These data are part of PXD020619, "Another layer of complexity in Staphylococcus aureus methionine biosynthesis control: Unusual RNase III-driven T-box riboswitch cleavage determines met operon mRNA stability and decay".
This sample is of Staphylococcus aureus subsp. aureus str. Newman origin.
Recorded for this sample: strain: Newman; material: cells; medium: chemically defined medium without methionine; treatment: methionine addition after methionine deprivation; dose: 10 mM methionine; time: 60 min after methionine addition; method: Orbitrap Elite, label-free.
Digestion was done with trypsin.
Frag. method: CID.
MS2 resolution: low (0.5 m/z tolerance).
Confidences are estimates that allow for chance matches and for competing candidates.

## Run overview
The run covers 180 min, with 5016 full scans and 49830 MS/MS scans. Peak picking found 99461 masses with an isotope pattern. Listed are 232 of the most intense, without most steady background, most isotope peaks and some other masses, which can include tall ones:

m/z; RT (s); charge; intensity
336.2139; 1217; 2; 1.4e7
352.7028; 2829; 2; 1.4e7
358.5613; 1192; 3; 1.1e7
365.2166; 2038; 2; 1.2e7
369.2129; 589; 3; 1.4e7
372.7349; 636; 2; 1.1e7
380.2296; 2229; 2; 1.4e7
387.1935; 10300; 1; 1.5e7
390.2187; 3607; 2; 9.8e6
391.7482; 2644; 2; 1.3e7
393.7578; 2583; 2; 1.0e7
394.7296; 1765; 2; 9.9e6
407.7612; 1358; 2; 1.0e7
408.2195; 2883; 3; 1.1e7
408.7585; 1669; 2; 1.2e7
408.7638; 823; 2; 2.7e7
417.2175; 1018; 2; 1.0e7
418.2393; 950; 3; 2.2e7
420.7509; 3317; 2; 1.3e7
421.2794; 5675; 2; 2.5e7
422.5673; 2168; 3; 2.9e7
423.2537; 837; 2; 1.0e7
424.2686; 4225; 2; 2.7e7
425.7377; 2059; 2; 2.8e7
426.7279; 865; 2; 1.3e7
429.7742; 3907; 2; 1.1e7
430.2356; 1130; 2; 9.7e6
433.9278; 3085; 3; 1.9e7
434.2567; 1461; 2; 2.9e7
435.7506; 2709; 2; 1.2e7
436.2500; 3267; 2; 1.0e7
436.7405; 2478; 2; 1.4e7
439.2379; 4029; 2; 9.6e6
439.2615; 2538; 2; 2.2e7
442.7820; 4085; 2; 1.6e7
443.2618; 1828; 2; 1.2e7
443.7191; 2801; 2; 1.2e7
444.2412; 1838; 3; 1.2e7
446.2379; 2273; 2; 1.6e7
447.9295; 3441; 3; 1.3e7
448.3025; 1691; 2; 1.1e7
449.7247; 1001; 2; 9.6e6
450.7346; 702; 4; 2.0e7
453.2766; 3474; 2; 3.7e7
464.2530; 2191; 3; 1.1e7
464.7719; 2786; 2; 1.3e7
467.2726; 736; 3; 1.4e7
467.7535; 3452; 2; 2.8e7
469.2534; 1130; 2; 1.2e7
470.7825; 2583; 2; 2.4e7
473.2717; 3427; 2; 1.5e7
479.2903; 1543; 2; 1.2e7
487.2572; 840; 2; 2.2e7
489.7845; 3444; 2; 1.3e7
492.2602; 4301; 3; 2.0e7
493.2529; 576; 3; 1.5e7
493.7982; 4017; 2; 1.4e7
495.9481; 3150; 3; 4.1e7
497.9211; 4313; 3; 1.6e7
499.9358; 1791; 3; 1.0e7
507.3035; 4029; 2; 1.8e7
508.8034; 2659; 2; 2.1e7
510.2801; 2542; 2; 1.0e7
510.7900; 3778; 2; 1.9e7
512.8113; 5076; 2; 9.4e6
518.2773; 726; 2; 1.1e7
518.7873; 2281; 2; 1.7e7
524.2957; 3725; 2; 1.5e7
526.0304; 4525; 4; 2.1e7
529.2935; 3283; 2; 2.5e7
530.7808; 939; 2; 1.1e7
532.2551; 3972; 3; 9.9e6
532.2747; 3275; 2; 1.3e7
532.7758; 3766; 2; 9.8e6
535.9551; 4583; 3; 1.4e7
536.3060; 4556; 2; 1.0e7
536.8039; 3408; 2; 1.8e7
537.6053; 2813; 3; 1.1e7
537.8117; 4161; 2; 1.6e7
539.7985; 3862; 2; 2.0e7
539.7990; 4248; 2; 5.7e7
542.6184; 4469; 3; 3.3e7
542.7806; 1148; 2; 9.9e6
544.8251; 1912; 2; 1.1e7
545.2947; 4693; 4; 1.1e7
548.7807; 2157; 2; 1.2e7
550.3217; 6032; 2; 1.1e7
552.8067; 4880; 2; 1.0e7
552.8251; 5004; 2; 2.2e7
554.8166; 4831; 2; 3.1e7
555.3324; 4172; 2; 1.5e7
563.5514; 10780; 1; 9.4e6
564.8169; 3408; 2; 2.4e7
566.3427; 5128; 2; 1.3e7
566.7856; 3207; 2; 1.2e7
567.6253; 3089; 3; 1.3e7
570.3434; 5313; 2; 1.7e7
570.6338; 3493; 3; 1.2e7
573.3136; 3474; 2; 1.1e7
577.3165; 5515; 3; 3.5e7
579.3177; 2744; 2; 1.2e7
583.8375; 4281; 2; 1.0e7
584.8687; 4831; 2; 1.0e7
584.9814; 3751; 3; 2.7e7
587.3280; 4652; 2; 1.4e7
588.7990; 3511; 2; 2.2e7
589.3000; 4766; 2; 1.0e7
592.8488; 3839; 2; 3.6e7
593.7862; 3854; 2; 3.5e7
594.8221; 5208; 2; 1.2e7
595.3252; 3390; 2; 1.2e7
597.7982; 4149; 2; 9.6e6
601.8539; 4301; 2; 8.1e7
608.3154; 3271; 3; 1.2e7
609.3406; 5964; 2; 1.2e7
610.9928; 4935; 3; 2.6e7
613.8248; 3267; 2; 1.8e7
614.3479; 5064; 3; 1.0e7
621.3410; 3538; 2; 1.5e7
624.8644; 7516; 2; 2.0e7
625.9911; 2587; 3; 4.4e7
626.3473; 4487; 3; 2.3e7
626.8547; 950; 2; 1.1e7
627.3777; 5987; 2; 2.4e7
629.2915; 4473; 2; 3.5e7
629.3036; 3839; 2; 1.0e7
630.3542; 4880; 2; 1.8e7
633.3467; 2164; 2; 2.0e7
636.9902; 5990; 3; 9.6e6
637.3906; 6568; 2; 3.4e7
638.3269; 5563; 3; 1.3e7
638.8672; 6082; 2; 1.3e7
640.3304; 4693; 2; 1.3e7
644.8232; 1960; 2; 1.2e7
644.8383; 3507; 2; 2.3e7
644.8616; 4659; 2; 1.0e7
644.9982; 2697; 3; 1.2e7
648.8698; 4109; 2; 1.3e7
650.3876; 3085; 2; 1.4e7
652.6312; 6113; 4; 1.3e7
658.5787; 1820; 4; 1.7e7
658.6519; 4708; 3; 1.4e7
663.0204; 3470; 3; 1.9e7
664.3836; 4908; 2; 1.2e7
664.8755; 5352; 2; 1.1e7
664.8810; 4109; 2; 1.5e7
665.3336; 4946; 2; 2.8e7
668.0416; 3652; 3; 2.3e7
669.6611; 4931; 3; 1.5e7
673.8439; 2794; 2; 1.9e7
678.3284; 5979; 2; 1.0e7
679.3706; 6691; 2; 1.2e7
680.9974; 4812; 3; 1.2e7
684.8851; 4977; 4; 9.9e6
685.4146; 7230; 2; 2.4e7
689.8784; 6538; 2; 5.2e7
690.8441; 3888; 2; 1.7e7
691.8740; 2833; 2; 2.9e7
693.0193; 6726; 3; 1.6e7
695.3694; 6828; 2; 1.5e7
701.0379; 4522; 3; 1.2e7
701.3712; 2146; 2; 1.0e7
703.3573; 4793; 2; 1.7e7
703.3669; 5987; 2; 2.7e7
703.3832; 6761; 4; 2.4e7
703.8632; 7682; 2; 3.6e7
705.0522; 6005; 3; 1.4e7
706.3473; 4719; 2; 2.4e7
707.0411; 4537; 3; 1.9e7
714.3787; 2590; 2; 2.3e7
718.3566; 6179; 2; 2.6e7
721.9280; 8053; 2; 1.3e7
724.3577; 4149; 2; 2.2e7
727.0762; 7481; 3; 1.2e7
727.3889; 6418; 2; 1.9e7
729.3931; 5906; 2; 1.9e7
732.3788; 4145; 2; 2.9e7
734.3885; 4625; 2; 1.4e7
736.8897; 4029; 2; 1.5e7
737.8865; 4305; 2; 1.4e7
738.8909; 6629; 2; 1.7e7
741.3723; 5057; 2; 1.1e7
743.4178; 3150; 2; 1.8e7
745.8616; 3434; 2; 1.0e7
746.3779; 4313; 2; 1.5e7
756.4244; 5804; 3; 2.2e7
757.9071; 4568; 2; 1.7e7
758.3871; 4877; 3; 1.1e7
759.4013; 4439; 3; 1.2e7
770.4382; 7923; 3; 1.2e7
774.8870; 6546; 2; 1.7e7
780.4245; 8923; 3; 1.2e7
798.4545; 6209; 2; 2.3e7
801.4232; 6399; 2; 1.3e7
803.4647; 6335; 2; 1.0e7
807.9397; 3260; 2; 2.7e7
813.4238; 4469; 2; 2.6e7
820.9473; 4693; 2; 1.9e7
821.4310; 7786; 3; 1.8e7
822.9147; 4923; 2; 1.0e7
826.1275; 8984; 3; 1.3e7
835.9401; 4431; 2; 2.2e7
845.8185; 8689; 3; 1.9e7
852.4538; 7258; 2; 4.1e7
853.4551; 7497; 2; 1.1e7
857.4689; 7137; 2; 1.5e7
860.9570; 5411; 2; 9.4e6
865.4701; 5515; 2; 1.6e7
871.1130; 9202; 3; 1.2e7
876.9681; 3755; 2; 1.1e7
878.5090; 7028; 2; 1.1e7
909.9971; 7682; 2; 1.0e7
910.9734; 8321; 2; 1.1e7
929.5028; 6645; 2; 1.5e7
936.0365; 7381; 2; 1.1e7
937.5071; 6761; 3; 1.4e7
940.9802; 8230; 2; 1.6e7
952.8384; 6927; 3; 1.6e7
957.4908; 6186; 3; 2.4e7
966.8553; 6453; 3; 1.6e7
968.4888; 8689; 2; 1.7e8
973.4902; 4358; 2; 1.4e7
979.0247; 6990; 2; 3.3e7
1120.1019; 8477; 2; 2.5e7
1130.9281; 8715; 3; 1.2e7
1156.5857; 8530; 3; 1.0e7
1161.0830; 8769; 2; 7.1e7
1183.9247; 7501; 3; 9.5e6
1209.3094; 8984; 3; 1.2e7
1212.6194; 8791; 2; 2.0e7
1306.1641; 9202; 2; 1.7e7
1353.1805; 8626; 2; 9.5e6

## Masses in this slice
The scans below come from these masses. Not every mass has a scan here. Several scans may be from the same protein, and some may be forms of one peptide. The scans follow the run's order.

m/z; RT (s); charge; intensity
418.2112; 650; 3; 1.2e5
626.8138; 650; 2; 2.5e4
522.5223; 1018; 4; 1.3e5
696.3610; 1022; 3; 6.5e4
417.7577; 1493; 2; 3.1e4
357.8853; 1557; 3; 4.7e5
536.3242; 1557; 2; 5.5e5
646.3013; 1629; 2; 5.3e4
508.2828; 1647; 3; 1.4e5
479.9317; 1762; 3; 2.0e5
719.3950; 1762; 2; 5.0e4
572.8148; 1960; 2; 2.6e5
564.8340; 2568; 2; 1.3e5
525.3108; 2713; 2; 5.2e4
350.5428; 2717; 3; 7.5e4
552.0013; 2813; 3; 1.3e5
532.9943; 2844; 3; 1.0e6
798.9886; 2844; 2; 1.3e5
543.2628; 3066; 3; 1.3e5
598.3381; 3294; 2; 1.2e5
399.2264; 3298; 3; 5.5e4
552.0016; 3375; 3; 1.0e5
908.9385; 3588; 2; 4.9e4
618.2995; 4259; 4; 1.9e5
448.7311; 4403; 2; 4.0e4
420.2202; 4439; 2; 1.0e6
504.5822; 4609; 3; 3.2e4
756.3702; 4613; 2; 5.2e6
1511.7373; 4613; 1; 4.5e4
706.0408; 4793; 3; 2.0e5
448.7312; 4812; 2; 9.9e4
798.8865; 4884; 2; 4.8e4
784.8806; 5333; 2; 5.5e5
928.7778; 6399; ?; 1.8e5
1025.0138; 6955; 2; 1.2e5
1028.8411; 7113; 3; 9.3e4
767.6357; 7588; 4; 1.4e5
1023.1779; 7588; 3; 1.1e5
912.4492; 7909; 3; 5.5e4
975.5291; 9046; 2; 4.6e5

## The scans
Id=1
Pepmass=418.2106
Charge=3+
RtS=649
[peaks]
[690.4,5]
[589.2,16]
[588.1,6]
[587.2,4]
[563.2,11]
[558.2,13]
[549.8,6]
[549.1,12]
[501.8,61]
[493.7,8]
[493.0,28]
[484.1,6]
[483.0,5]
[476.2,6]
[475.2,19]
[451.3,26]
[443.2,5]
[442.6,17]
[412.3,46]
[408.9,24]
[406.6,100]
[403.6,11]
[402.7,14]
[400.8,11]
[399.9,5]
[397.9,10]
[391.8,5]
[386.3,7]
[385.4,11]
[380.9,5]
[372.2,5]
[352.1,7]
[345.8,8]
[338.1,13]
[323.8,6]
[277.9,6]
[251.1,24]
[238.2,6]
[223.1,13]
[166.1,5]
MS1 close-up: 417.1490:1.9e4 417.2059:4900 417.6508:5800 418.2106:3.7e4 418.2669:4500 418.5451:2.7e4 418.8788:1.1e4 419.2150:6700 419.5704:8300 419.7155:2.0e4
Ranking: {"HLTPNTNHYR": "99%"}
Peak annotations: {"223.1": "a2", "238.2": "y3²⁺", "251.1": "b2", "338.1": "y2", "345.8": "y5²⁺", "352.1": "b3", "402.7": "y6²⁺", "412.3": "precursor-H2O³⁺", "451.3": "y7²⁺", "475.2": "y3", "476.2": "y3 M+1", "501.8": "y8²⁺", "558.2": "y9²⁺", "563.2": "b5", "589.2": "y4", "690.4": "y5"}

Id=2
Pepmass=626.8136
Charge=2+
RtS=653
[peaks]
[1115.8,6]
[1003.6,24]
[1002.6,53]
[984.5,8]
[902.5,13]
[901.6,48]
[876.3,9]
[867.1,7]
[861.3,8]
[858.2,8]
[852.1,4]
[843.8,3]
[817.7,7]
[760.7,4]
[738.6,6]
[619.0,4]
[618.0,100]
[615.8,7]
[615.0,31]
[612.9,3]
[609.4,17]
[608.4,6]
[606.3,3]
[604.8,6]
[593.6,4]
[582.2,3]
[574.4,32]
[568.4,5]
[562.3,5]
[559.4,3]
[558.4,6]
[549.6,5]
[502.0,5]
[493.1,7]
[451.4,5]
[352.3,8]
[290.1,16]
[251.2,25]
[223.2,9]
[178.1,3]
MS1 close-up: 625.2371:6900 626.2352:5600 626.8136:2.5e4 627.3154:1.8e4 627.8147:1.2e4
The same neutral mass as scan 1, in a different charge state and at about the same time. Recurring here: scan 1's b2, b3, y7²⁺, y8²⁺ and y9²⁺.
Ranking: {"HLTPNTNHYR": "90%"}
Peak annotations: {"223.2": "a2", "251.2": "b2", "352.3": "b3", "451.4": "y7²⁺", "502.0": "y8²⁺", "558.4": "y9²⁺", "618.0": "precursor-H2O²⁺", "901.6": "y7", "902.5": "y7 M+1", "984.5": "y8-H2O", "1002.6": "y8", "1003.6": "y8 M+1", "1115.8": "y9"}

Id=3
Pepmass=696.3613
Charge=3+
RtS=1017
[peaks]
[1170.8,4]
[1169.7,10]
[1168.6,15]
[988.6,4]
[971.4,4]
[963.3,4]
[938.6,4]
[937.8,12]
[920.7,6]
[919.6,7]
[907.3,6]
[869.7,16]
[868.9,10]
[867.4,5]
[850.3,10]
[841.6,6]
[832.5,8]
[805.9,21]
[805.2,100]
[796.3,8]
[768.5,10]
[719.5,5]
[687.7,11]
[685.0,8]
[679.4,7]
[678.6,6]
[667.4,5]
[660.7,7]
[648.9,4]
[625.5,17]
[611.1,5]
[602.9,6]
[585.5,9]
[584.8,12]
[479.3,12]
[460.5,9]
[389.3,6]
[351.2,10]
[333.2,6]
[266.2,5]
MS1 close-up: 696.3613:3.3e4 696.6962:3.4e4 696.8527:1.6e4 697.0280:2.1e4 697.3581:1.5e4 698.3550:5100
Ranking: {"NVHKPSGAKPGFVTYDNQK": "99%"}
Peak annotations: {"333.2": "b3-H2O", "351.2": "b3", "389.3": "y3", "460.5": "b9²⁺", "479.3": "b4", "584.8": "y10²⁺", "611.1": "b12²⁺", "625.5": "y17³⁺", "648.9": "y11²⁺", "660.7": "b13²⁺", "667.4": "y5", "768.5": "y6", "805.2": "y15²⁺", "850.3": "b16²⁺", "867.4": "y7", "868.9": "y16²⁺", "919.6": "b9", "937.8": "y17²⁺", "1168.6": "y10", "1169.7": "y10 M+1"}

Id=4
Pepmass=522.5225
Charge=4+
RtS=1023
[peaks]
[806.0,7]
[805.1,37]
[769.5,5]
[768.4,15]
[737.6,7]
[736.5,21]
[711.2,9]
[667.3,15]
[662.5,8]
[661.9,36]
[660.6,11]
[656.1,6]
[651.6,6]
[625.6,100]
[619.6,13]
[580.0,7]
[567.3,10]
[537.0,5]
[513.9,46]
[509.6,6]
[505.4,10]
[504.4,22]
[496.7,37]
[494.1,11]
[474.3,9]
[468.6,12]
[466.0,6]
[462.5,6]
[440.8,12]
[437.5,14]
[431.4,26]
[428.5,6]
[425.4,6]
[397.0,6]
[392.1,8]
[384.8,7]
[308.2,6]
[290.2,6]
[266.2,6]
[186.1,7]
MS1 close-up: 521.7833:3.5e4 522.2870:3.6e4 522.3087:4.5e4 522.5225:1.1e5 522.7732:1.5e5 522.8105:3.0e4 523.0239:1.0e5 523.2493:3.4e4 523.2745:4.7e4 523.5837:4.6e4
Same neutral mass as scan 3, at another charge and at about the same time. The peaks in common include that scan's b13²⁺, y5, y6, y15²⁺ and y17³⁺.
Ranking: {"NVHKPSGAKPGFVTYDNQK": "90%"}
Peak annotations: {"186.1": "a2", "384.8": "y6²⁺", "440.8": "b13³⁺", "474.3": "b14³⁺", "504.4": "y4", "505.4": "y4 M+1", "567.3": "b16³⁺", "625.6": "y17³⁺", "651.6": "b13-H2O²⁺", "660.6": "b13²⁺", "667.3": "y5", "711.2": "b14²⁺", "768.4": "y6", "769.5": "y6 M+1", "805.1": "y15²⁺"}

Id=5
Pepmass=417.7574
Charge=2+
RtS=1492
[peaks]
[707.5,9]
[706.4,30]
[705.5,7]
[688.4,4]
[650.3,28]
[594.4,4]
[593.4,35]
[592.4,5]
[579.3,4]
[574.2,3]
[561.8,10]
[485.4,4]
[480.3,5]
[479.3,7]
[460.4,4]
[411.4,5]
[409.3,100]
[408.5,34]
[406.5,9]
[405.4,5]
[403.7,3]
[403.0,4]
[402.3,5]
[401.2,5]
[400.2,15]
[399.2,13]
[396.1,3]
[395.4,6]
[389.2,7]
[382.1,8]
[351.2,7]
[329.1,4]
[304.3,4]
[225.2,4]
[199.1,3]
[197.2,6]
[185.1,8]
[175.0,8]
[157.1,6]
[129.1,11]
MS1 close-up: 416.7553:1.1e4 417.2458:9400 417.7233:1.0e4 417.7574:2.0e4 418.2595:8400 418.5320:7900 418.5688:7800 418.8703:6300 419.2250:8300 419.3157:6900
Ranking: {"KIIEGFK": "95%"}
Peak annotations: {"129.1": "y1-H2O", "225.2": "b2-NH3", "351.2": "y3", "408.5": "precursor-H2O²⁺", "593.4": "y5", "594.4": "y5 M+1", "706.4": "y6", "707.5": "y6 M+1"}

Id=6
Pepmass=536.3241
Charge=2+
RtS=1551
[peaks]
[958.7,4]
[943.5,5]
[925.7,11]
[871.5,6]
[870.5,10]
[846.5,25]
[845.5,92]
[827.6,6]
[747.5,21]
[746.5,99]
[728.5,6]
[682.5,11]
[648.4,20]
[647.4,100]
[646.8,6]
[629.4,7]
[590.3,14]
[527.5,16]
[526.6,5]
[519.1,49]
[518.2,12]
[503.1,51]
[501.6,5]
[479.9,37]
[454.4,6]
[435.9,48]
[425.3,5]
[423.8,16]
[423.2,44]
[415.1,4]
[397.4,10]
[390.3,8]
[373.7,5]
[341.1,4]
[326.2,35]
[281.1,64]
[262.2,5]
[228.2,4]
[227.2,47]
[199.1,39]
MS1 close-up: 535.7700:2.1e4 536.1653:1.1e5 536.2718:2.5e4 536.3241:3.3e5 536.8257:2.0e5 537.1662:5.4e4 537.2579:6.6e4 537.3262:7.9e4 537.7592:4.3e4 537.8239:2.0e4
Ranking: {"ILVVGAEKDK": "99%"}
Peak annotations: {"199.1": "a2", "227.2": "b2", "262.2": "y2", "326.2": "b3", "373.7": "y7²⁺", "390.3": "y3", "397.4": "a4", "423.2": "y8²⁺", "425.3": "b4", "454.4": "a5", "479.9": "y9²⁺", "527.5": "precursor-H2O²⁺", "590.3": "y5", "629.4": "y6-H2O", "647.4": "y6", "648.4": "y6 M+1", "682.5": "b7", "728.5": "y7-H2O", "746.5": "y7", "747.5": "y7 M+1", "827.6": "y8-H2O", "845.5": "y8", "846.5": "y8 M+1", "925.7": "b9", "958.7": "y9"}

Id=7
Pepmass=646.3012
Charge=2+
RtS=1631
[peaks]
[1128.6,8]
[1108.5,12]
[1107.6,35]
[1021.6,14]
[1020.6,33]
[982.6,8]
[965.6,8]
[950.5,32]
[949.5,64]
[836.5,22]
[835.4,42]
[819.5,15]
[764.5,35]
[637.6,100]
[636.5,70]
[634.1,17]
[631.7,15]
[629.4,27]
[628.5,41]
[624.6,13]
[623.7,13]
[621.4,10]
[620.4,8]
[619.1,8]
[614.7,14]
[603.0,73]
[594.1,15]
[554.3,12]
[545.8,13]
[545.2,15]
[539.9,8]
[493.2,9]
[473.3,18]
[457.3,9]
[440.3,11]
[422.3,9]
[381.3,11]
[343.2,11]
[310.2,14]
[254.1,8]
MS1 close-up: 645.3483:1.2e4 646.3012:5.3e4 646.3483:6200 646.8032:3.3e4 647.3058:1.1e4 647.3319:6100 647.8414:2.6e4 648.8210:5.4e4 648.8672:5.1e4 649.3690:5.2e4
Ranking: {"SPSANAQYYYK": "99%"}
Peak annotations: {"254.1": "b3-H2O", "310.2": "y2", "343.2": "b4", "440.3": "b5-NH3", "457.3": "b5", "473.3": "y3", "554.3": "y9²⁺", "594.1": "y10-H2O²⁺", "603.0": "y10²⁺", "636.5": "y4", "637.6": "precursor-H2O²⁺", "764.5": "y5", "819.5": "b8", "835.4": "y6", "836.5": "y6 M+1", "949.5": "y7", "950.5": "y7 M+1", "965.6": "b9-NH3", "982.6": "b9", "1020.6": "y8", "1021.6": "y8 M+1", "1107.6": "y9", "1108.5": "y9 M+1", "1128.6": "b10-NH3"}

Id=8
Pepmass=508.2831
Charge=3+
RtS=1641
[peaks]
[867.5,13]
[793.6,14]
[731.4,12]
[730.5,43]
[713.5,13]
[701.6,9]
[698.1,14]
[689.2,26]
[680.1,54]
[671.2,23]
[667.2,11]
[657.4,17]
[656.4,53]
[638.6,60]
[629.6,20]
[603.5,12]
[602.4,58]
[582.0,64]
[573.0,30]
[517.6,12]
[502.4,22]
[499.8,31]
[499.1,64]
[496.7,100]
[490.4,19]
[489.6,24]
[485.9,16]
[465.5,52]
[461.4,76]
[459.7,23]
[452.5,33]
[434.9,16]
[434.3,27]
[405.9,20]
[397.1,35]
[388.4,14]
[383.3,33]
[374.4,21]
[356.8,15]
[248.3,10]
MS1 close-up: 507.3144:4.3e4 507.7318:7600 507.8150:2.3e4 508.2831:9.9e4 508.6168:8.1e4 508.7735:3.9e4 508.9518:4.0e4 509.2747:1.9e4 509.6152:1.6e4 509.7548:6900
Ranking: {"ERELQHQIQLTK": "99%"}
Peak annotations: {"248.3": "y2", "388.4": "b6-H2O²⁺ or b9³⁺", "397.1": "b6²⁺ or b3-H2O", "434.3": "y7²⁺", "452.5": "b7-H2O²⁺", "461.4": "b7²⁺", "465.5": "y11³⁺", "489.6": "y4 or y8-H2O²⁺", "502.4": "precursor-H2O³⁺", "573.0": "b9-H2O²⁺", "582.0": "b9²⁺", "602.4": "y5", "603.5": "y5 M+1", "629.6": "b10-H2O²⁺", "638.6": "b10²⁺", "656.4": "b5", "657.4": "b5 M+1", "689.2": "b11²⁺ or y11-NH3²⁺", "713.5": "y6-NH3", "730.5": "y6", "731.4": "y6 M+1", "793.6": "b6", "867.5": "y7"}

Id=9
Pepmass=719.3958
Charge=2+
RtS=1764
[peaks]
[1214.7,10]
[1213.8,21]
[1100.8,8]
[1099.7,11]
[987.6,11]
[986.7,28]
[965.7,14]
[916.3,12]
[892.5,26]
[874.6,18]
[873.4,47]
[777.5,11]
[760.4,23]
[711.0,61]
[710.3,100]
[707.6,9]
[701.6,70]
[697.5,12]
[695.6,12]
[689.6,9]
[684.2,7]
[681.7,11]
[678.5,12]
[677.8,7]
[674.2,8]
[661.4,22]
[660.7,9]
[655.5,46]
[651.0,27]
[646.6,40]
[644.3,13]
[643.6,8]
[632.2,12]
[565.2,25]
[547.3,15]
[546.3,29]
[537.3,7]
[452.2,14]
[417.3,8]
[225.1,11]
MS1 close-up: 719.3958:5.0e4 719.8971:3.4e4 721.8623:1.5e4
Ranking: {"HSNLILVDENRK": "99%"}
Peak annotations: {"225.1": "b2", "417.3": "y3", "452.2": "b4", "537.3": "a5", "546.3": "y4", "565.2": "b5", "644.3": "y5-NH3", "646.6": "b11²⁺", "651.0": "y11²⁺", "661.4": "y5", "678.5": "b6", "710.3": "precursor-H2O²⁺", "760.4": "y6", "777.5": "b7", "873.4": "y7", "892.5": "b8", "986.7": "y8", "987.6": "y8 M+1", "1099.7": "y9", "1100.8": "y9 M+1", "1213.8": "y10", "1214.7": "y10 M+1"}

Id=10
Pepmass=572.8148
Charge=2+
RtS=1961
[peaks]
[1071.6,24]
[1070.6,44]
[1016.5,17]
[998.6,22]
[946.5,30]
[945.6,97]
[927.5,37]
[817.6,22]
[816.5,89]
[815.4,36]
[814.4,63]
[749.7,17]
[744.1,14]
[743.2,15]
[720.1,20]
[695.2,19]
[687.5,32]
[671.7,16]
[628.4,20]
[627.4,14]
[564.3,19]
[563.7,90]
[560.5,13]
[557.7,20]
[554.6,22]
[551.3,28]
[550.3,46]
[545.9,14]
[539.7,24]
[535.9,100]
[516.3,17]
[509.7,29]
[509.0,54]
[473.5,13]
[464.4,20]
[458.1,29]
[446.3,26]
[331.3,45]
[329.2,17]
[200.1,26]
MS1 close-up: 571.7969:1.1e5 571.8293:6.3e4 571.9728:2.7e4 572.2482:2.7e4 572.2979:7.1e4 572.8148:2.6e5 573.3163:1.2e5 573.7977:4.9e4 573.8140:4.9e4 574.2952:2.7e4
Ranking: {"(cam)-AAEELKDIAK": "80%"}
Peak annotations: {"200.1": "b2", "329.2": "b3", "331.3": "y3", "446.3": "y4", "458.1": "b4", "464.4": "b8²⁺ or y8-H2O²⁺", "473.5": "y8²⁺", "509.0": "y9²⁺", "563.7": "precursor-H2O²⁺", "687.5": "y6", "814.4": "b7", "815.4": "b7 M+1", "816.5": "y7", "817.6": "y7 M+1", "927.5": "b8", "945.6": "y8", "946.5": "y8 M+1", "998.6": "b9", "1016.5": "y9"}

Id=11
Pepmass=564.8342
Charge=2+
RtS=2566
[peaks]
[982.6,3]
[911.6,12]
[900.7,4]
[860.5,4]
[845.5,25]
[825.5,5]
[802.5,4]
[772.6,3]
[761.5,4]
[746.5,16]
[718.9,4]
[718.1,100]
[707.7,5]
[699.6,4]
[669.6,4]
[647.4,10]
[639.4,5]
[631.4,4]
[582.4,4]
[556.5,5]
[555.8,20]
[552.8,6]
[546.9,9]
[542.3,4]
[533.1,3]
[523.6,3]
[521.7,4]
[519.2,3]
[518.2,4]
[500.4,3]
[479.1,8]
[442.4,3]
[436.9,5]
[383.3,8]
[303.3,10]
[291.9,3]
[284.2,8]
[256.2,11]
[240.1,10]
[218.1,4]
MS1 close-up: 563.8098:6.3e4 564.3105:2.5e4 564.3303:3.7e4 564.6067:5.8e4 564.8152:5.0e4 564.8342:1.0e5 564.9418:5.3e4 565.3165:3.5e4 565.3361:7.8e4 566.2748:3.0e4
Compared with scan 6, this peptide measures about 57.02 Da heavier. The peaks in common include scan 6's y6, y7 and y8. Shifted by that mass: that scan's b2 to 284.2, b3 to 383.3, b9 to 982.6.
Ranking: {"(cam)-ILVVGAEKDK": "70%"}
Peak annotations: {"256.2": "a2", "284.2": "b2", "383.3": "b3", "555.8": "precursor-H2O²⁺", "647.4": "y6", "746.5": "y7", "845.5": "y8", "982.6": "b9"}

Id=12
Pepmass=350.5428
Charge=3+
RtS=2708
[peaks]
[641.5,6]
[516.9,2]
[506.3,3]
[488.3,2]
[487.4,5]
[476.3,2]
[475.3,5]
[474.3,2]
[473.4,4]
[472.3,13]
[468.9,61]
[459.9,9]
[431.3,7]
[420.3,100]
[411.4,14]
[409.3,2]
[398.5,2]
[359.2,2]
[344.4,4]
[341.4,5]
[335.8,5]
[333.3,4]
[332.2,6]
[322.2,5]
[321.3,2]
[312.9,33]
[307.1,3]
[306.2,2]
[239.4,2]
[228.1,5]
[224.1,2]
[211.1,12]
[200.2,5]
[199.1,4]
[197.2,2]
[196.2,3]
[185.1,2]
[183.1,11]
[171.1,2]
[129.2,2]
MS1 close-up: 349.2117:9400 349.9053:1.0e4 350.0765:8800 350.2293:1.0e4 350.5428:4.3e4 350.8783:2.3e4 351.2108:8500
Ranking: {"LPPTPIFHK": "99%"}
Peak annotations: {"183.1": "a2", "211.1": "b2", "312.9": "y8³⁺", "321.3": "y5²⁺", "409.3": "b4", "411.4": "y7-H2O²⁺", "420.3": "y7²⁺", "431.3": "y3", "459.9": "y8-H2O²⁺", "468.9": "y8²⁺", "506.3": "b5", "641.5": "y5"}

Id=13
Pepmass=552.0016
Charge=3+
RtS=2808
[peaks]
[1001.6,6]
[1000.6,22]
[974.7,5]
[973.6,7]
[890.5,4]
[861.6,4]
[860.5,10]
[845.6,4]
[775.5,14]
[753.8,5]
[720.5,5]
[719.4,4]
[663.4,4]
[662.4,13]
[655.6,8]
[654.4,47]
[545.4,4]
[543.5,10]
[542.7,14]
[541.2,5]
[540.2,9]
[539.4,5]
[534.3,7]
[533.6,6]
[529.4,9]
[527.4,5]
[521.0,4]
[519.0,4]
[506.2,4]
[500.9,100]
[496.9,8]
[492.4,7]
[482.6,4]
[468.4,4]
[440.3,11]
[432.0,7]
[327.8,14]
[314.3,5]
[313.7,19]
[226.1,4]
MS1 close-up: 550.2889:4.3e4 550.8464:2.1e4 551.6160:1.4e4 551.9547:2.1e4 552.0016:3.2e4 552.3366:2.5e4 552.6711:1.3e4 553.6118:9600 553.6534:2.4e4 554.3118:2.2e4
Ranking: {"(cam)-KKQIVPQITEALTK": "25%", "KK(cam)QIVPQITEALTK": "5%", "K(cam)KQIVPQITEALTK": "5%"}
The site of the modification is ambiguous.
Peak annotations (first sequence): {"314.3": "b2", "327.8": "b5²⁺", "440.3": "b7²⁺", "496.9": "b8²⁺", "500.9": "y9²⁺", "527.4": "a4", "654.4": "b5", "655.6": "b5 M+1", "662.4": "y6", "663.4": "y6 M+1", "775.5": "y7", "1000.6": "y9", "1001.6": "y9 M+1"}

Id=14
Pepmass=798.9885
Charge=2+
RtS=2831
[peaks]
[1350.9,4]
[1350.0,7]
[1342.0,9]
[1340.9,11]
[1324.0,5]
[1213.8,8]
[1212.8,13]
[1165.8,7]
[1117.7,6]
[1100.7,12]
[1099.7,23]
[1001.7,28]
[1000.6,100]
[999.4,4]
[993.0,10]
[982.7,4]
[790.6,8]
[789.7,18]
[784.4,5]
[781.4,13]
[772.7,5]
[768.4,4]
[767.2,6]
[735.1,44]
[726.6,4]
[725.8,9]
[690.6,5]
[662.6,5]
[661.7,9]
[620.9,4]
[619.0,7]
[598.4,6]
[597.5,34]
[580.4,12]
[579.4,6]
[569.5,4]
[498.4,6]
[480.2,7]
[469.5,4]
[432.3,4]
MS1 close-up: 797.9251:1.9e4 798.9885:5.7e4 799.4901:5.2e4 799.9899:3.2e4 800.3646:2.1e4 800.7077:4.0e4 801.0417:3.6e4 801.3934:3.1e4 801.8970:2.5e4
Ranking: {"KKQIVPQITEALTK": "99%"}
Peak annotations: {"432.3": "y4", "498.4": "b4", "569.5": "a5", "579.4": "b5-H2O", "580.4": "b5-NH3", "597.5": "b5", "598.4": "b5 M+1", "735.1": "y13²⁺", "982.7": "y9-H2O", "1000.6": "y9", "1001.7": "y9 M+1", "1099.7": "y10", "1100.7": "y10 M+1", "1165.8": "b10", "1212.8": "y11", "1213.8": "y11 M+1", "1340.9": "y12", "1342.0": "y12 M+1", "1350.0": "b12", "1350.9": "b12 M+1"}

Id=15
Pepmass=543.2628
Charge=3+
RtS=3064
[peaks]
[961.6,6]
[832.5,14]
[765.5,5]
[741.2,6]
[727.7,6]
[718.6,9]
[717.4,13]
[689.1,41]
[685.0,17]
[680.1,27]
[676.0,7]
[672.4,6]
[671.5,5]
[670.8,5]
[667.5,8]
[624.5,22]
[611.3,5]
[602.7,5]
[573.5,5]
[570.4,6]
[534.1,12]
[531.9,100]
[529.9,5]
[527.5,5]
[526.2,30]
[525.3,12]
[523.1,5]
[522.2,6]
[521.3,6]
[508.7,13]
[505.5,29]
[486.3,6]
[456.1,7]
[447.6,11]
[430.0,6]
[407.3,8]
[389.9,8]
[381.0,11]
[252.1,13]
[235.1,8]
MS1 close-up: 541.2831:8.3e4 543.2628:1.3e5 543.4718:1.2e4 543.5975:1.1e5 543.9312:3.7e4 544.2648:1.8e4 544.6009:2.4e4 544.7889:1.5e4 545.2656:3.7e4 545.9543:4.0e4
Ranking: {"NHETGKEDFYFIK": "99%"}
Peak annotations: {"235.1": "b2-NH3", "252.1": "b2", "407.3": "y3", "505.5": "y12³⁺", "529.9": "b9²⁺", "570.4": "y4", "611.3": "b10²⁺", "624.5": "y10²⁺", "667.5": "b6", "680.1": "y11-H2O²⁺", "685.0": "b11²⁺", "689.1": "y11²⁺", "717.4": "y5", "832.5": "y6", "961.6": "y7"}

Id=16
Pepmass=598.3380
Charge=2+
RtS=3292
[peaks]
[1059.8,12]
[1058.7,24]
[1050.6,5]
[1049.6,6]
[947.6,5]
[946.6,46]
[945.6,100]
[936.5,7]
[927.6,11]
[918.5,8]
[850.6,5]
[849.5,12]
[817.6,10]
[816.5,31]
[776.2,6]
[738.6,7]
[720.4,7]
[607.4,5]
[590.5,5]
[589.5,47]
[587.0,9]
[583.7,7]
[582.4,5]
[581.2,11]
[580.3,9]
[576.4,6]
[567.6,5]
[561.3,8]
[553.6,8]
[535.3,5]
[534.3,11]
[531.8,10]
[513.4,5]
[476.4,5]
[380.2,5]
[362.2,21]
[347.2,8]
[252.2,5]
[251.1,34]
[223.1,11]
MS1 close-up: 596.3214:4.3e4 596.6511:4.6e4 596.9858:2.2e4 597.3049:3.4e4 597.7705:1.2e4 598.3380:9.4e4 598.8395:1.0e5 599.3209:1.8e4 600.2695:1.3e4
Ranking: {"HLEGGIIESIK": "99%"}
Peak annotations: {"223.1": "a2", "251.1": "b2", "347.2": "y3", "362.2": "b3-H2O", "380.2": "b3", "476.4": "y4", "607.4": "b6", "720.4": "b7", "816.5": "y8", "817.6": "y8 M+1", "849.5": "b8", "850.6": "b8 M+1", "918.5": "b9-H2O", "927.6": "y9-H2O", "936.5": "b9", "945.6": "y9", "946.6": "y9 M+1", "1049.6": "b10", "1050.6": "b10 M+1", "1058.7": "y10", "1059.8": "y10 M+1"}

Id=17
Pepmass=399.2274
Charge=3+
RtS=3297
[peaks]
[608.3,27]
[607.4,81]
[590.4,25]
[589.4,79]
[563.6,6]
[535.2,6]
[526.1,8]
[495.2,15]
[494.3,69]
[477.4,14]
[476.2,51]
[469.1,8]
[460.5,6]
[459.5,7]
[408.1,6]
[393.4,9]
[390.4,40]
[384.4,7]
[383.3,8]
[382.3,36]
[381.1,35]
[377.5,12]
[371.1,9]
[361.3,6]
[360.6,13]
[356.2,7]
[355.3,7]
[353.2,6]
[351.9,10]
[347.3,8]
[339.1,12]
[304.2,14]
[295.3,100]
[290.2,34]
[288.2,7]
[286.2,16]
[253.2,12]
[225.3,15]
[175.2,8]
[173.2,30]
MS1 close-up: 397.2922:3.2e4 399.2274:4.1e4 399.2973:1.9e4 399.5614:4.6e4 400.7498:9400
Same neutral mass as scan 16, at another charge and at about the same time. The peaks in common include that scan's b6, y3 and y4.
Ranking: {"HLEGGIIESIK": "98%"}
Peak annotations: {"295.3": "y5²⁺", "304.2": "b6²⁺", "347.3": "y3", "351.9": "y6²⁺ or b7-H2O²⁺", "360.6": "b7²⁺", "393.4": "precursor-H2O³⁺", "476.2": "y4", "477.4": "y4 M+1", "494.3": "b5", "495.2": "b5 M+1", "589.4": "y5", "590.4": "y5 M+1", "607.4": "b6", "608.3": "b6 M+1"}

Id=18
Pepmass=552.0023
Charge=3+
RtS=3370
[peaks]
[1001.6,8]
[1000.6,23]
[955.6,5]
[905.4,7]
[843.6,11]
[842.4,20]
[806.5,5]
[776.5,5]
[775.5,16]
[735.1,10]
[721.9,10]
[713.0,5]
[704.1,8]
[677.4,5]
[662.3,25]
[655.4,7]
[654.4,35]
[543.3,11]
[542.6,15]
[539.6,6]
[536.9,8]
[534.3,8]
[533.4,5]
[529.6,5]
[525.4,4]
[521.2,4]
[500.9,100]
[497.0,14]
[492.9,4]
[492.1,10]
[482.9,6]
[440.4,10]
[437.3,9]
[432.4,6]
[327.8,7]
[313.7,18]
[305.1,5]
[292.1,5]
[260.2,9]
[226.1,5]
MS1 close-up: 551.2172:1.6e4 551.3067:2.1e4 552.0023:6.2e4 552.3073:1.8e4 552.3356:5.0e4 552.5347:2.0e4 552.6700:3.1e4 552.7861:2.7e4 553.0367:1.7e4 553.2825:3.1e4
Compared with scan 14, the neutral mass is about 57.02 Da heavier. The peaks in common include scan 14's y4, y9 and y13²⁺. Moved by the same mass: that scan's b5 to 654.4.
Ranking: {"(cam)-KKQIVPQITEALTK": "60%", "K(cam)KQIVPQITEALTK": "20%", "KK(cam)QIVPQITEALTK": "5%"}
The site of the modification is ambiguous.
Peak annotations (first sequence): {"327.8": "b5²⁺", "432.4": "y4", "440.4": "b7²⁺", "497.0": "b8²⁺", "500.9": "y9²⁺", "543.3": "y5-H2O", "654.4": "b5", "655.4": "b5 M+1", "662.3": "y6", "704.1": "b12²⁺", "735.1": "y13²⁺", "775.5": "y7", "776.5": "y7 M+1", "1000.6": "y9", "1001.6": "y9 M+1"}

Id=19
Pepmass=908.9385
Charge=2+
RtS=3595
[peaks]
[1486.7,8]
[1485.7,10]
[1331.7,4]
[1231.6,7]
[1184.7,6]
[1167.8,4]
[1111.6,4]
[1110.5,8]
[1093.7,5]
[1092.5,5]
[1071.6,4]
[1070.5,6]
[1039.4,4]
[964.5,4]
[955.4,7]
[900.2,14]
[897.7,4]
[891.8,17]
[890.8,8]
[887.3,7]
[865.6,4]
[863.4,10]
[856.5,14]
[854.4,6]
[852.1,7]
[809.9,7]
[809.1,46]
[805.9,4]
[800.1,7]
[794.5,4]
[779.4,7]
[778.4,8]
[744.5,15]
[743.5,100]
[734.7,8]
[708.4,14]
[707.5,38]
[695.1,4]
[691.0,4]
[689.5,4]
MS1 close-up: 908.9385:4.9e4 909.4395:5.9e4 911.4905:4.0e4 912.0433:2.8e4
Ranking: {"TVMPGFNYEAPPTQHK": "99%"}
Peak annotations: {"707.5": "y6", "708.4": "y6 M+1", "743.5": "y13²⁺", "778.4": "y7", "809.1": "y14²⁺", "900.2": "precursor-H2O²⁺", "1039.4": "b9", "1070.5": "y9", "1071.6": "y9 M+1", "1092.5": "b10-H2O", "1110.5": "b10", "1111.6": "b10 M+1", "1184.7": "y10", "1331.7": "y11", "1485.7": "y13", "1486.7": "y13 M+1"}

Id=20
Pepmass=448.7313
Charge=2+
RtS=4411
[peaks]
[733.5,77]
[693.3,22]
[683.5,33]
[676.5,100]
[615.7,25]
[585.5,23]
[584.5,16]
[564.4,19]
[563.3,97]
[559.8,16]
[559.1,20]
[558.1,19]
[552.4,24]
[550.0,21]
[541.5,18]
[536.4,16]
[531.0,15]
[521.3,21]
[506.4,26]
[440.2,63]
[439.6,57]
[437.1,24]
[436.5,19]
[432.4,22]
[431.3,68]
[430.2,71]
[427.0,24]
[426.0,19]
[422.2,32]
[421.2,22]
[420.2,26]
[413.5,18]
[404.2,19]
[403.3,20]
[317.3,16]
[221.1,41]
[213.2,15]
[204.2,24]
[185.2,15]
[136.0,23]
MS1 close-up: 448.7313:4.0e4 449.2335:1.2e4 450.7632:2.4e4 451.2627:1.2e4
Ranking: unidentified

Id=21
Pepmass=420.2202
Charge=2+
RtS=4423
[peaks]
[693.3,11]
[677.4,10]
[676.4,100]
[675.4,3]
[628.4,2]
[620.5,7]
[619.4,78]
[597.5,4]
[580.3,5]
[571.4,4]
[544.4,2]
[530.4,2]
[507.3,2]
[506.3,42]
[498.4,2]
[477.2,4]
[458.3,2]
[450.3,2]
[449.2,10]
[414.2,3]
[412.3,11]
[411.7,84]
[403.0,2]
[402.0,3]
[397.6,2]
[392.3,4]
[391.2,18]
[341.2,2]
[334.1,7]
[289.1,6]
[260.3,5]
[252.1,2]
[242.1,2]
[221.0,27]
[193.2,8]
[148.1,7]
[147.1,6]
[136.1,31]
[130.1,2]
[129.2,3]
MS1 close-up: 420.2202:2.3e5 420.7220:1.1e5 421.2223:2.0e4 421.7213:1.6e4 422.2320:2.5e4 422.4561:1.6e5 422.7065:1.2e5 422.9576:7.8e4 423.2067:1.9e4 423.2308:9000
Ranking: {"YGLDMLK": "99%"}
Peak annotations: {"147.1": "y1", "193.2": "a2", "221.0": "b2", "242.1": "y2-H2O", "260.3": "y2", "334.1": "b3", "391.2": "y3", "392.3": "y3 M+1", "411.7": "precursor-H2O²⁺", "449.2": "b4", "450.3": "b4 M+1", "506.3": "y4", "507.3": "y4 M+1", "580.3": "b5", "619.4": "y5", "620.5": "y5 M+1", "675.4": "b6-H2O", "676.4": "y6", "677.4": "y6 M+1", "693.3": "b6"}

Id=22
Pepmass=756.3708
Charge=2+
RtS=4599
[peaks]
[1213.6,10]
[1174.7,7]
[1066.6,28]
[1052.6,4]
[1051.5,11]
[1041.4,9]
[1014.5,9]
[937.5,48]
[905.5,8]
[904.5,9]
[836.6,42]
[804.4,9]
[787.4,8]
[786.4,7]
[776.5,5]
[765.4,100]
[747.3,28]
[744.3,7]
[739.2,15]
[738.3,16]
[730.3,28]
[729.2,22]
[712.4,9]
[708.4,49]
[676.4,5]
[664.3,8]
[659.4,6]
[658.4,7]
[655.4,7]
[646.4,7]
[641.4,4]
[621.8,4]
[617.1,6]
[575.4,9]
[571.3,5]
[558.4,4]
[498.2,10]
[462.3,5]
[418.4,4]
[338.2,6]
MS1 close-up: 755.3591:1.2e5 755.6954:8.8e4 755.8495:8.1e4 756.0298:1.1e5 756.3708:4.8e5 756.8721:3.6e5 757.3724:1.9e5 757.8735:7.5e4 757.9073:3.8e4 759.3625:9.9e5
Ranking: {"IANFETAGPLC(cam)YR": "99%"}
Peak annotations: {"338.2": "y2", "418.4": "a4", "498.2": "y3", "558.4": "b5-NH3", "575.4": "b5", "655.4": "y11-H2O²⁺", "658.4": "b6-H2O", "664.3": "y11²⁺", "676.4": "b6", "708.4": "y5", "729.2": "b7-H2O", "730.3": "b7-NH3", "765.4": "y6", "776.5": "a8", "786.4": "b8-H2O", "787.4": "b8-NH3", "804.4": "b8", "836.6": "y7", "937.5": "y8", "1014.5": "b10", "1066.6": "y9", "1174.7": "b11", "1213.6": "y10"}

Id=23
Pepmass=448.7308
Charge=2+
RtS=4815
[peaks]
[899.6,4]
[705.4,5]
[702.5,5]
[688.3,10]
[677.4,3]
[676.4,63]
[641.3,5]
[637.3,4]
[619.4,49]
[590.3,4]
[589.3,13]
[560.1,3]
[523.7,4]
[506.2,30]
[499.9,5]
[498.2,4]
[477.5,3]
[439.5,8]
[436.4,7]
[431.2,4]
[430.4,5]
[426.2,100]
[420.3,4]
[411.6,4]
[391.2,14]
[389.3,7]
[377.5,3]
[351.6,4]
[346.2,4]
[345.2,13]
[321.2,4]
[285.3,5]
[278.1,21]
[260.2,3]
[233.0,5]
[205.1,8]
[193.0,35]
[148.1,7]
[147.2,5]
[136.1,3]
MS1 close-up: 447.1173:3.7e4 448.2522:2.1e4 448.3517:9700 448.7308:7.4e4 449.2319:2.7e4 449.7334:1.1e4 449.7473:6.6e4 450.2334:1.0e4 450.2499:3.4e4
Compared with scan 21, the neutral mass is about 57.02 Da heavier. Shared peaks include scan 21's y1, y2, y5 and y6. Moved by the same mass: scan 21's b2 to 278.1, b5 to 637.3.
Ranking: {"(cam)-YGLDMLK": "80%"}
Peak annotations: {"136.1": "Y immonium", "147.2": "y1", "193.0": "a1", "260.2": "y2", "278.1": "b2", "391.2": "y3 or b3", "506.2": "y4 or b4", "619.4": "y5", "637.3": "b5", "676.4": "y6", "677.4": "y6 M+1"}

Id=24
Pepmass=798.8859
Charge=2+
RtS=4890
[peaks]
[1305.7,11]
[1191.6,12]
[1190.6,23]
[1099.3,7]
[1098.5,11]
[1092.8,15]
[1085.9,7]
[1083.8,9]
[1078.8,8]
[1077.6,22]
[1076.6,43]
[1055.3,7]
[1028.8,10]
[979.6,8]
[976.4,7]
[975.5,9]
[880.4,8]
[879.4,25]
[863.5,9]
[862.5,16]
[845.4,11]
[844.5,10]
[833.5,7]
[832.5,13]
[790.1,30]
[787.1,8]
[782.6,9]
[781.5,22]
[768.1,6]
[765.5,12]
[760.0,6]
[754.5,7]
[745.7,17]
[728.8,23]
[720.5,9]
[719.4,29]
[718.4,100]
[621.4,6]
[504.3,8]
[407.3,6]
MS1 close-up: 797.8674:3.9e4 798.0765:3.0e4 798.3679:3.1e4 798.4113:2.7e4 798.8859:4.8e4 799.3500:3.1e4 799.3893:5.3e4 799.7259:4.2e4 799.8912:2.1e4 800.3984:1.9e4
Ranking: {"KYDNPFNPPMFAR": "99%"}
Peak annotations: {"407.3": "b3", "504.3": "b4-NH3", "621.4": "y5", "718.4": "y6", "719.4": "y6 M+1", "765.5": "b6", "790.1": "precursor-H2O²⁺", "832.5": "y7", "833.5": "y7 M+1", "862.5": "b7-NH3", "863.5": "b7-NH3 M+1", "879.4": "b7", "880.4": "b7 M+1", "979.6": "y8", "1076.6": "y9", "1077.6": "y9 M+1", "1190.6": "y10", "1191.6": "y10 M+1", "1305.7": "y11"}

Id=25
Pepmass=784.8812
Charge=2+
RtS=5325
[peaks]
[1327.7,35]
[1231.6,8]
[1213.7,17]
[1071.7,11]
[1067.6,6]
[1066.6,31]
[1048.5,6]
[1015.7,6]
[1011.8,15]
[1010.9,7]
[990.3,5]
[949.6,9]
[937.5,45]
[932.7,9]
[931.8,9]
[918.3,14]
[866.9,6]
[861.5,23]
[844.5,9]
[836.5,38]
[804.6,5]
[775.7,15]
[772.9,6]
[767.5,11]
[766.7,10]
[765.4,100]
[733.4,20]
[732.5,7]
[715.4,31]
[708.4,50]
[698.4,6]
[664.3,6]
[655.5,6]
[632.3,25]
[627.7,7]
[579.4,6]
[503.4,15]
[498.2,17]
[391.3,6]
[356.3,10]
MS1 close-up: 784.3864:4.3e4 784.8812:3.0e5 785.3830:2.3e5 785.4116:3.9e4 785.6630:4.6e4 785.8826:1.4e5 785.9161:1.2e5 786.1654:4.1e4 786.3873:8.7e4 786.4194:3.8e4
Against scan 22, the neutral mass is about 57.02 Da heavier. Shared peaks include scan 22's y3, y5, y6, y7, y8, y9, y10 and y11²⁺. Shifted by that mass: that scan's b5 to 632.3, b6 to 733.4, b8 to 861.5, b10 to 1071.7, b11 to 1231.6.
Ranking: {"(cam)-IANFETAGPLC(cam)YR": "75%"}
Peak annotations: {"356.3": "b3", "498.2": "y3", "503.4": "b4", "632.3": "b5", "655.5": "y11-H2O²⁺", "664.3": "y11²⁺", "708.4": "y5", "715.4": "b6-H2O", "733.4": "b6", "765.4": "y6", "804.6": "b7", "836.5": "y7", "844.5": "b8-NH3", "861.5": "b8", "937.5": "y8", "1048.5": "y9-H2O", "1066.6": "y9", "1067.6": "y9 M+1", "1071.7": "b10", "1213.7": "y10", "1231.6": "b11", "1327.7": "y11"}

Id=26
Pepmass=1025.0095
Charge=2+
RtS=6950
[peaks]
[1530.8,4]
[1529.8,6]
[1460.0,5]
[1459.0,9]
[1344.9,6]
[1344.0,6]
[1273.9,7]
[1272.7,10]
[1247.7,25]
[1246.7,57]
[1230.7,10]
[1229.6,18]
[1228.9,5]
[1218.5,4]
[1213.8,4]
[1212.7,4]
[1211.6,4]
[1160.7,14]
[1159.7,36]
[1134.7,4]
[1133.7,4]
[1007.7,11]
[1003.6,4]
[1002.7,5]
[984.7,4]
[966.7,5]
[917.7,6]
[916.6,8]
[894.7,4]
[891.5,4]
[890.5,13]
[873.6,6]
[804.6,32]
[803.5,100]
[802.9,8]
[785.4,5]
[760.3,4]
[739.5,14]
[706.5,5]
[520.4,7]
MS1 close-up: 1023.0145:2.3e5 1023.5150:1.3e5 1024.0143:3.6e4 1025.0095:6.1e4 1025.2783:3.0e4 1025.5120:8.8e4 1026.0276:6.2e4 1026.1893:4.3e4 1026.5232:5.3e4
Ranking: {"VVDNYDAIENIPGELIM(ox)K": "90%"}
Peak annotations: {"520.4": "y4", "760.3": "b7-NH3", "785.4": "y7-H2O", "803.5": "y7", "804.6": "y7 M+1", "873.6": "b8-NH3", "890.5": "b8", "891.5": "b8 M+1", "916.6": "y8", "917.7": "y8 M+1", "1133.7": "b10", "1159.7": "y10", "1160.7": "y10 M+1", "1229.6": "b11-NH3", "1230.7": "b11-NH3 M+1", "1246.7": "b11", "1247.7": "b11 M+1", "1272.7": "y11", "1273.9": "y11 M+1", "1459.0": "y13", "1460.0": "y13 M+1", "1529.8": "b14", "1530.8": "b14 M+1"}

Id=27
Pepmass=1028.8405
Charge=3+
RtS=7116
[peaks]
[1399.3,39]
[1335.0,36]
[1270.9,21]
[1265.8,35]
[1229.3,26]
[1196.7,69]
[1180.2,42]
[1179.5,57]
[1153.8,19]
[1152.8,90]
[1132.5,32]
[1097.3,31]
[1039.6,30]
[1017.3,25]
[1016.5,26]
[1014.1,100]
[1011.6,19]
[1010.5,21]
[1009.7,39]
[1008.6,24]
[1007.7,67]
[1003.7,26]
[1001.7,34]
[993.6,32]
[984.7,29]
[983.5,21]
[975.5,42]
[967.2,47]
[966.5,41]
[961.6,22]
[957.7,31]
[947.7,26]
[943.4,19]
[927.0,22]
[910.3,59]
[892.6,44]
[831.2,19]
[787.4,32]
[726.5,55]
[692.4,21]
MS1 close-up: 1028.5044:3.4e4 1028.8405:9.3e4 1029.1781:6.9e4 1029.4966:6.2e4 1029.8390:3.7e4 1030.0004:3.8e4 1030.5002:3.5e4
Ranking: {"TYIFGHKN(deam)PDTDAISSAIIM(ox)AEFEQLR": "60%", "TYIFGHKNPDTDAISSAIIM(ox)AEFEQLR as its M+1 isotope": "30%"}
Deamidation and a 13C precursor both add about 1 Da.
Peak annotations (first sequence): {"692.4": "y5", "892.6": "y7", "967.2": "b18²⁺", "1039.6": "y8", "1097.3": "b20²⁺", "1132.5": "b21²⁺", "1152.8": "y9", "1153.8": "y9 M+1", "1265.8": "y10", "1270.9": "b23²⁺", "1399.3": "b25²⁺"}

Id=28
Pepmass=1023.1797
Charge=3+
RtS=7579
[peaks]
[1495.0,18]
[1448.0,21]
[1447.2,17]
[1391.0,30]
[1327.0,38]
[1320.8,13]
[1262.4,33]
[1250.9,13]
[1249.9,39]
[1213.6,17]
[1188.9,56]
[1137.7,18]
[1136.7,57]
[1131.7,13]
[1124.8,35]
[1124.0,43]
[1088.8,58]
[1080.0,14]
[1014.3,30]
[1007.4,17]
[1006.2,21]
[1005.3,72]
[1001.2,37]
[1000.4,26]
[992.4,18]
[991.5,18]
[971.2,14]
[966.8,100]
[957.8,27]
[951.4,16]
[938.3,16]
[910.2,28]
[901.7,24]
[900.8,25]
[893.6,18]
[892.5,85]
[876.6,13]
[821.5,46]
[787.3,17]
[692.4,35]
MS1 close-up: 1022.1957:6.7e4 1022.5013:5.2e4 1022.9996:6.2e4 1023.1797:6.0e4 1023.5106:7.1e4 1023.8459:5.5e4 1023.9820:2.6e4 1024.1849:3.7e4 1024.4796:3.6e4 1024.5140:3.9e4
Ranking: {"TYIFGHKNPDTDAISSAIIMAEFEQLR": "90%"}
Peak annotations: {"692.4": "y5", "821.5": "y6", "892.5": "y7", "893.6": "y7 M+1", "910.2": "b17²⁺", "957.8": "b18-H2O²⁺", "966.8": "b18²⁺", "1005.3": "y18²⁺", "1014.3": "b19-H2O²⁺", "1088.8": "b20²⁺", "1124.0": "b21²⁺", "1136.7": "y9", "1137.7": "y9 M+1", "1188.9": "b22²⁺", "1249.9": "y10", "1250.9": "y10 M+1", "1262.4": "b23²⁺", "1320.8": "y11", "1327.0": "b24²⁺", "1391.0": "b25²⁺", "1447.2": "b26²⁺", "1495.0": "y13"}

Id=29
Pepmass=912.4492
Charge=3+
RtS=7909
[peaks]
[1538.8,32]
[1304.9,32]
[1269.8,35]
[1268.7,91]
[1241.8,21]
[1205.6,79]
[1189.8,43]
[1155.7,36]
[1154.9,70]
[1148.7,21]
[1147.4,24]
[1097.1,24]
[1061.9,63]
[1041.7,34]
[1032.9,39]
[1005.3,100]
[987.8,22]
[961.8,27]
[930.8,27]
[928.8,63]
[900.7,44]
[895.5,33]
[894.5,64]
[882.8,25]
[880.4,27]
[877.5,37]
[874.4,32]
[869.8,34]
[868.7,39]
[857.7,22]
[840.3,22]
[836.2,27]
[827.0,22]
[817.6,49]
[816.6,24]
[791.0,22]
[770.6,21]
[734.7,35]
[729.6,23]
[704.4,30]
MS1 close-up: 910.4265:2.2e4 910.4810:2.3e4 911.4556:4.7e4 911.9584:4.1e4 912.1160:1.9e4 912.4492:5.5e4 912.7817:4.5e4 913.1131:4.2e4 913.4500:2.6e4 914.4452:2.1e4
Ranking: {"NPDTDAISSAIIMAEFEQLRGNSGAK": "90%"}
Peak annotations: {"882.8": "y16²⁺", "894.5": "b17-H2O²⁺", "930.8": "y9", "961.8": "y18²⁺", "1005.3": "y19²⁺", "1061.9": "y20²⁺", "1097.1": "y21²⁺", "1154.9": "y22²⁺", "1205.6": "y23²⁺"}

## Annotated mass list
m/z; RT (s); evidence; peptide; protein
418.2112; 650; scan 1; HLTPNTNHYR; rqcH
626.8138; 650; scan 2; HLTPNTNHYR; rqcH
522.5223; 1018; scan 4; NVHKPSGAKPGFVTYDNQK; rqcH
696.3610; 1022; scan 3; NVHKPSGAKPGFVTYDNQK; rqcH
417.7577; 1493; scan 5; KIIEGFK; rqcH
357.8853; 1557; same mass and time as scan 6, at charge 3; ILVVGAEKDK; ppaC
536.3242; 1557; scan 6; ILVVGAEKDK; ppaC
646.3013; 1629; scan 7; SPSANAQYYYK; rqcH
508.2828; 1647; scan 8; ERELQHQIQLTK; rqcH
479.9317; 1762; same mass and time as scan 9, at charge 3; HSNLILVDENRK; rqcH
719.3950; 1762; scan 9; HSNLILVDENRK; rqcH
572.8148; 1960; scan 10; (cam)-AAEELKDIAK (uncertain); ppaC, if the peptide is right
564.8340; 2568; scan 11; (cam)-ILVVGAEKDK (uncertain); ppaC, if the peptide is right
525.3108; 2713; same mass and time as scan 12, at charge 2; LPPTPIFHK; rqcH
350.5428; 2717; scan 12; LPPTPIFHK; rqcH
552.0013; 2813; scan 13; (cam)-KKQIVPQITEALTK (only a guess); ppaC, if the peptide is right
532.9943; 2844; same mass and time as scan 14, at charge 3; KKQIVPQITEALTK; ppaC
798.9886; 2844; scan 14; KKQIVPQITEALTK; ppaC
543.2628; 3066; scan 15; NHETGKEDFYFIK; rqcH
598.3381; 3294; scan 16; HLEGGIIESIK; rqcH
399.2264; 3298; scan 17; HLEGGIIESIK; rqcH
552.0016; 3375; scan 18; (cam)-KKQIVPQITEALTK (site uncertain); ppaC
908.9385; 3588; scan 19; TVMPGFNYEAPPTQHK; rqcH
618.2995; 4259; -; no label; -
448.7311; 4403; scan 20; no label; -
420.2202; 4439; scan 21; YGLDMLK; ppaC
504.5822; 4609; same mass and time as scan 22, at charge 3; IANFETAGPLC(cam)YR; ppaC
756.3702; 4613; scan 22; IANFETAGPLC(cam)YR; ppaC
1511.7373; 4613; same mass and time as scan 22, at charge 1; IANFETAGPLC(cam)YR; ppaC
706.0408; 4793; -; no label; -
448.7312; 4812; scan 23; (cam)-YGLDMLK (uncertain); ppaC, if the peptide is right
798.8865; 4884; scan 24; KYDNPFNPPMFAR; rqcH
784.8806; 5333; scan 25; (cam)-IANFETAGPLC(cam)YR (uncertain); ppaC, if the peptide is right
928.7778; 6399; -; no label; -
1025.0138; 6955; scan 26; VVDNYDAIENIPGELIM(ox)K; Hydrolase, haloacid dehalogenase-like protein (A0A0H3KEM4)
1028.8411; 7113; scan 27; TYIFGHKN(deam)PDTDAISSAIIM(ox)AEFEQLR (uncertain); ppaC
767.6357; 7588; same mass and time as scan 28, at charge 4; TYIFGHKNPDTDAISSAIIMAEFEQLR; ppaC
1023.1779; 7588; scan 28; TYIFGHKNPDTDAISSAIIMAEFEQLR; ppaC
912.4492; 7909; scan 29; NPDTDAISSAIIMAEFEQLRGNSGAK; ppaC
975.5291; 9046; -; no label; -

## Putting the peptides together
- Scans 1, 2, 3, 4, 5, 7, 8, 9, 12, 15, 16, 17, 19 and 24: 11 peptides of Rqc2 homolog RqcH (rqcH, A0A0H3K7Q0). These scans cover residues 64-76, 81-91, 125-168, 234-255, 365-375, 384-395 and 530-548 of its 565 residues.
- Scans 6, 14, 18, 21, 22, 27, 28 and 29: 6 peptides of Probable manganese-dependent inorganic pyrophosphatase (ppaC, P65752). These scans cover residues 4-36, 100-112, 180-186, 264-273 and 296-309 of its 309 residues. Scans 10, 11, 13, 23 and 25 may belong here too.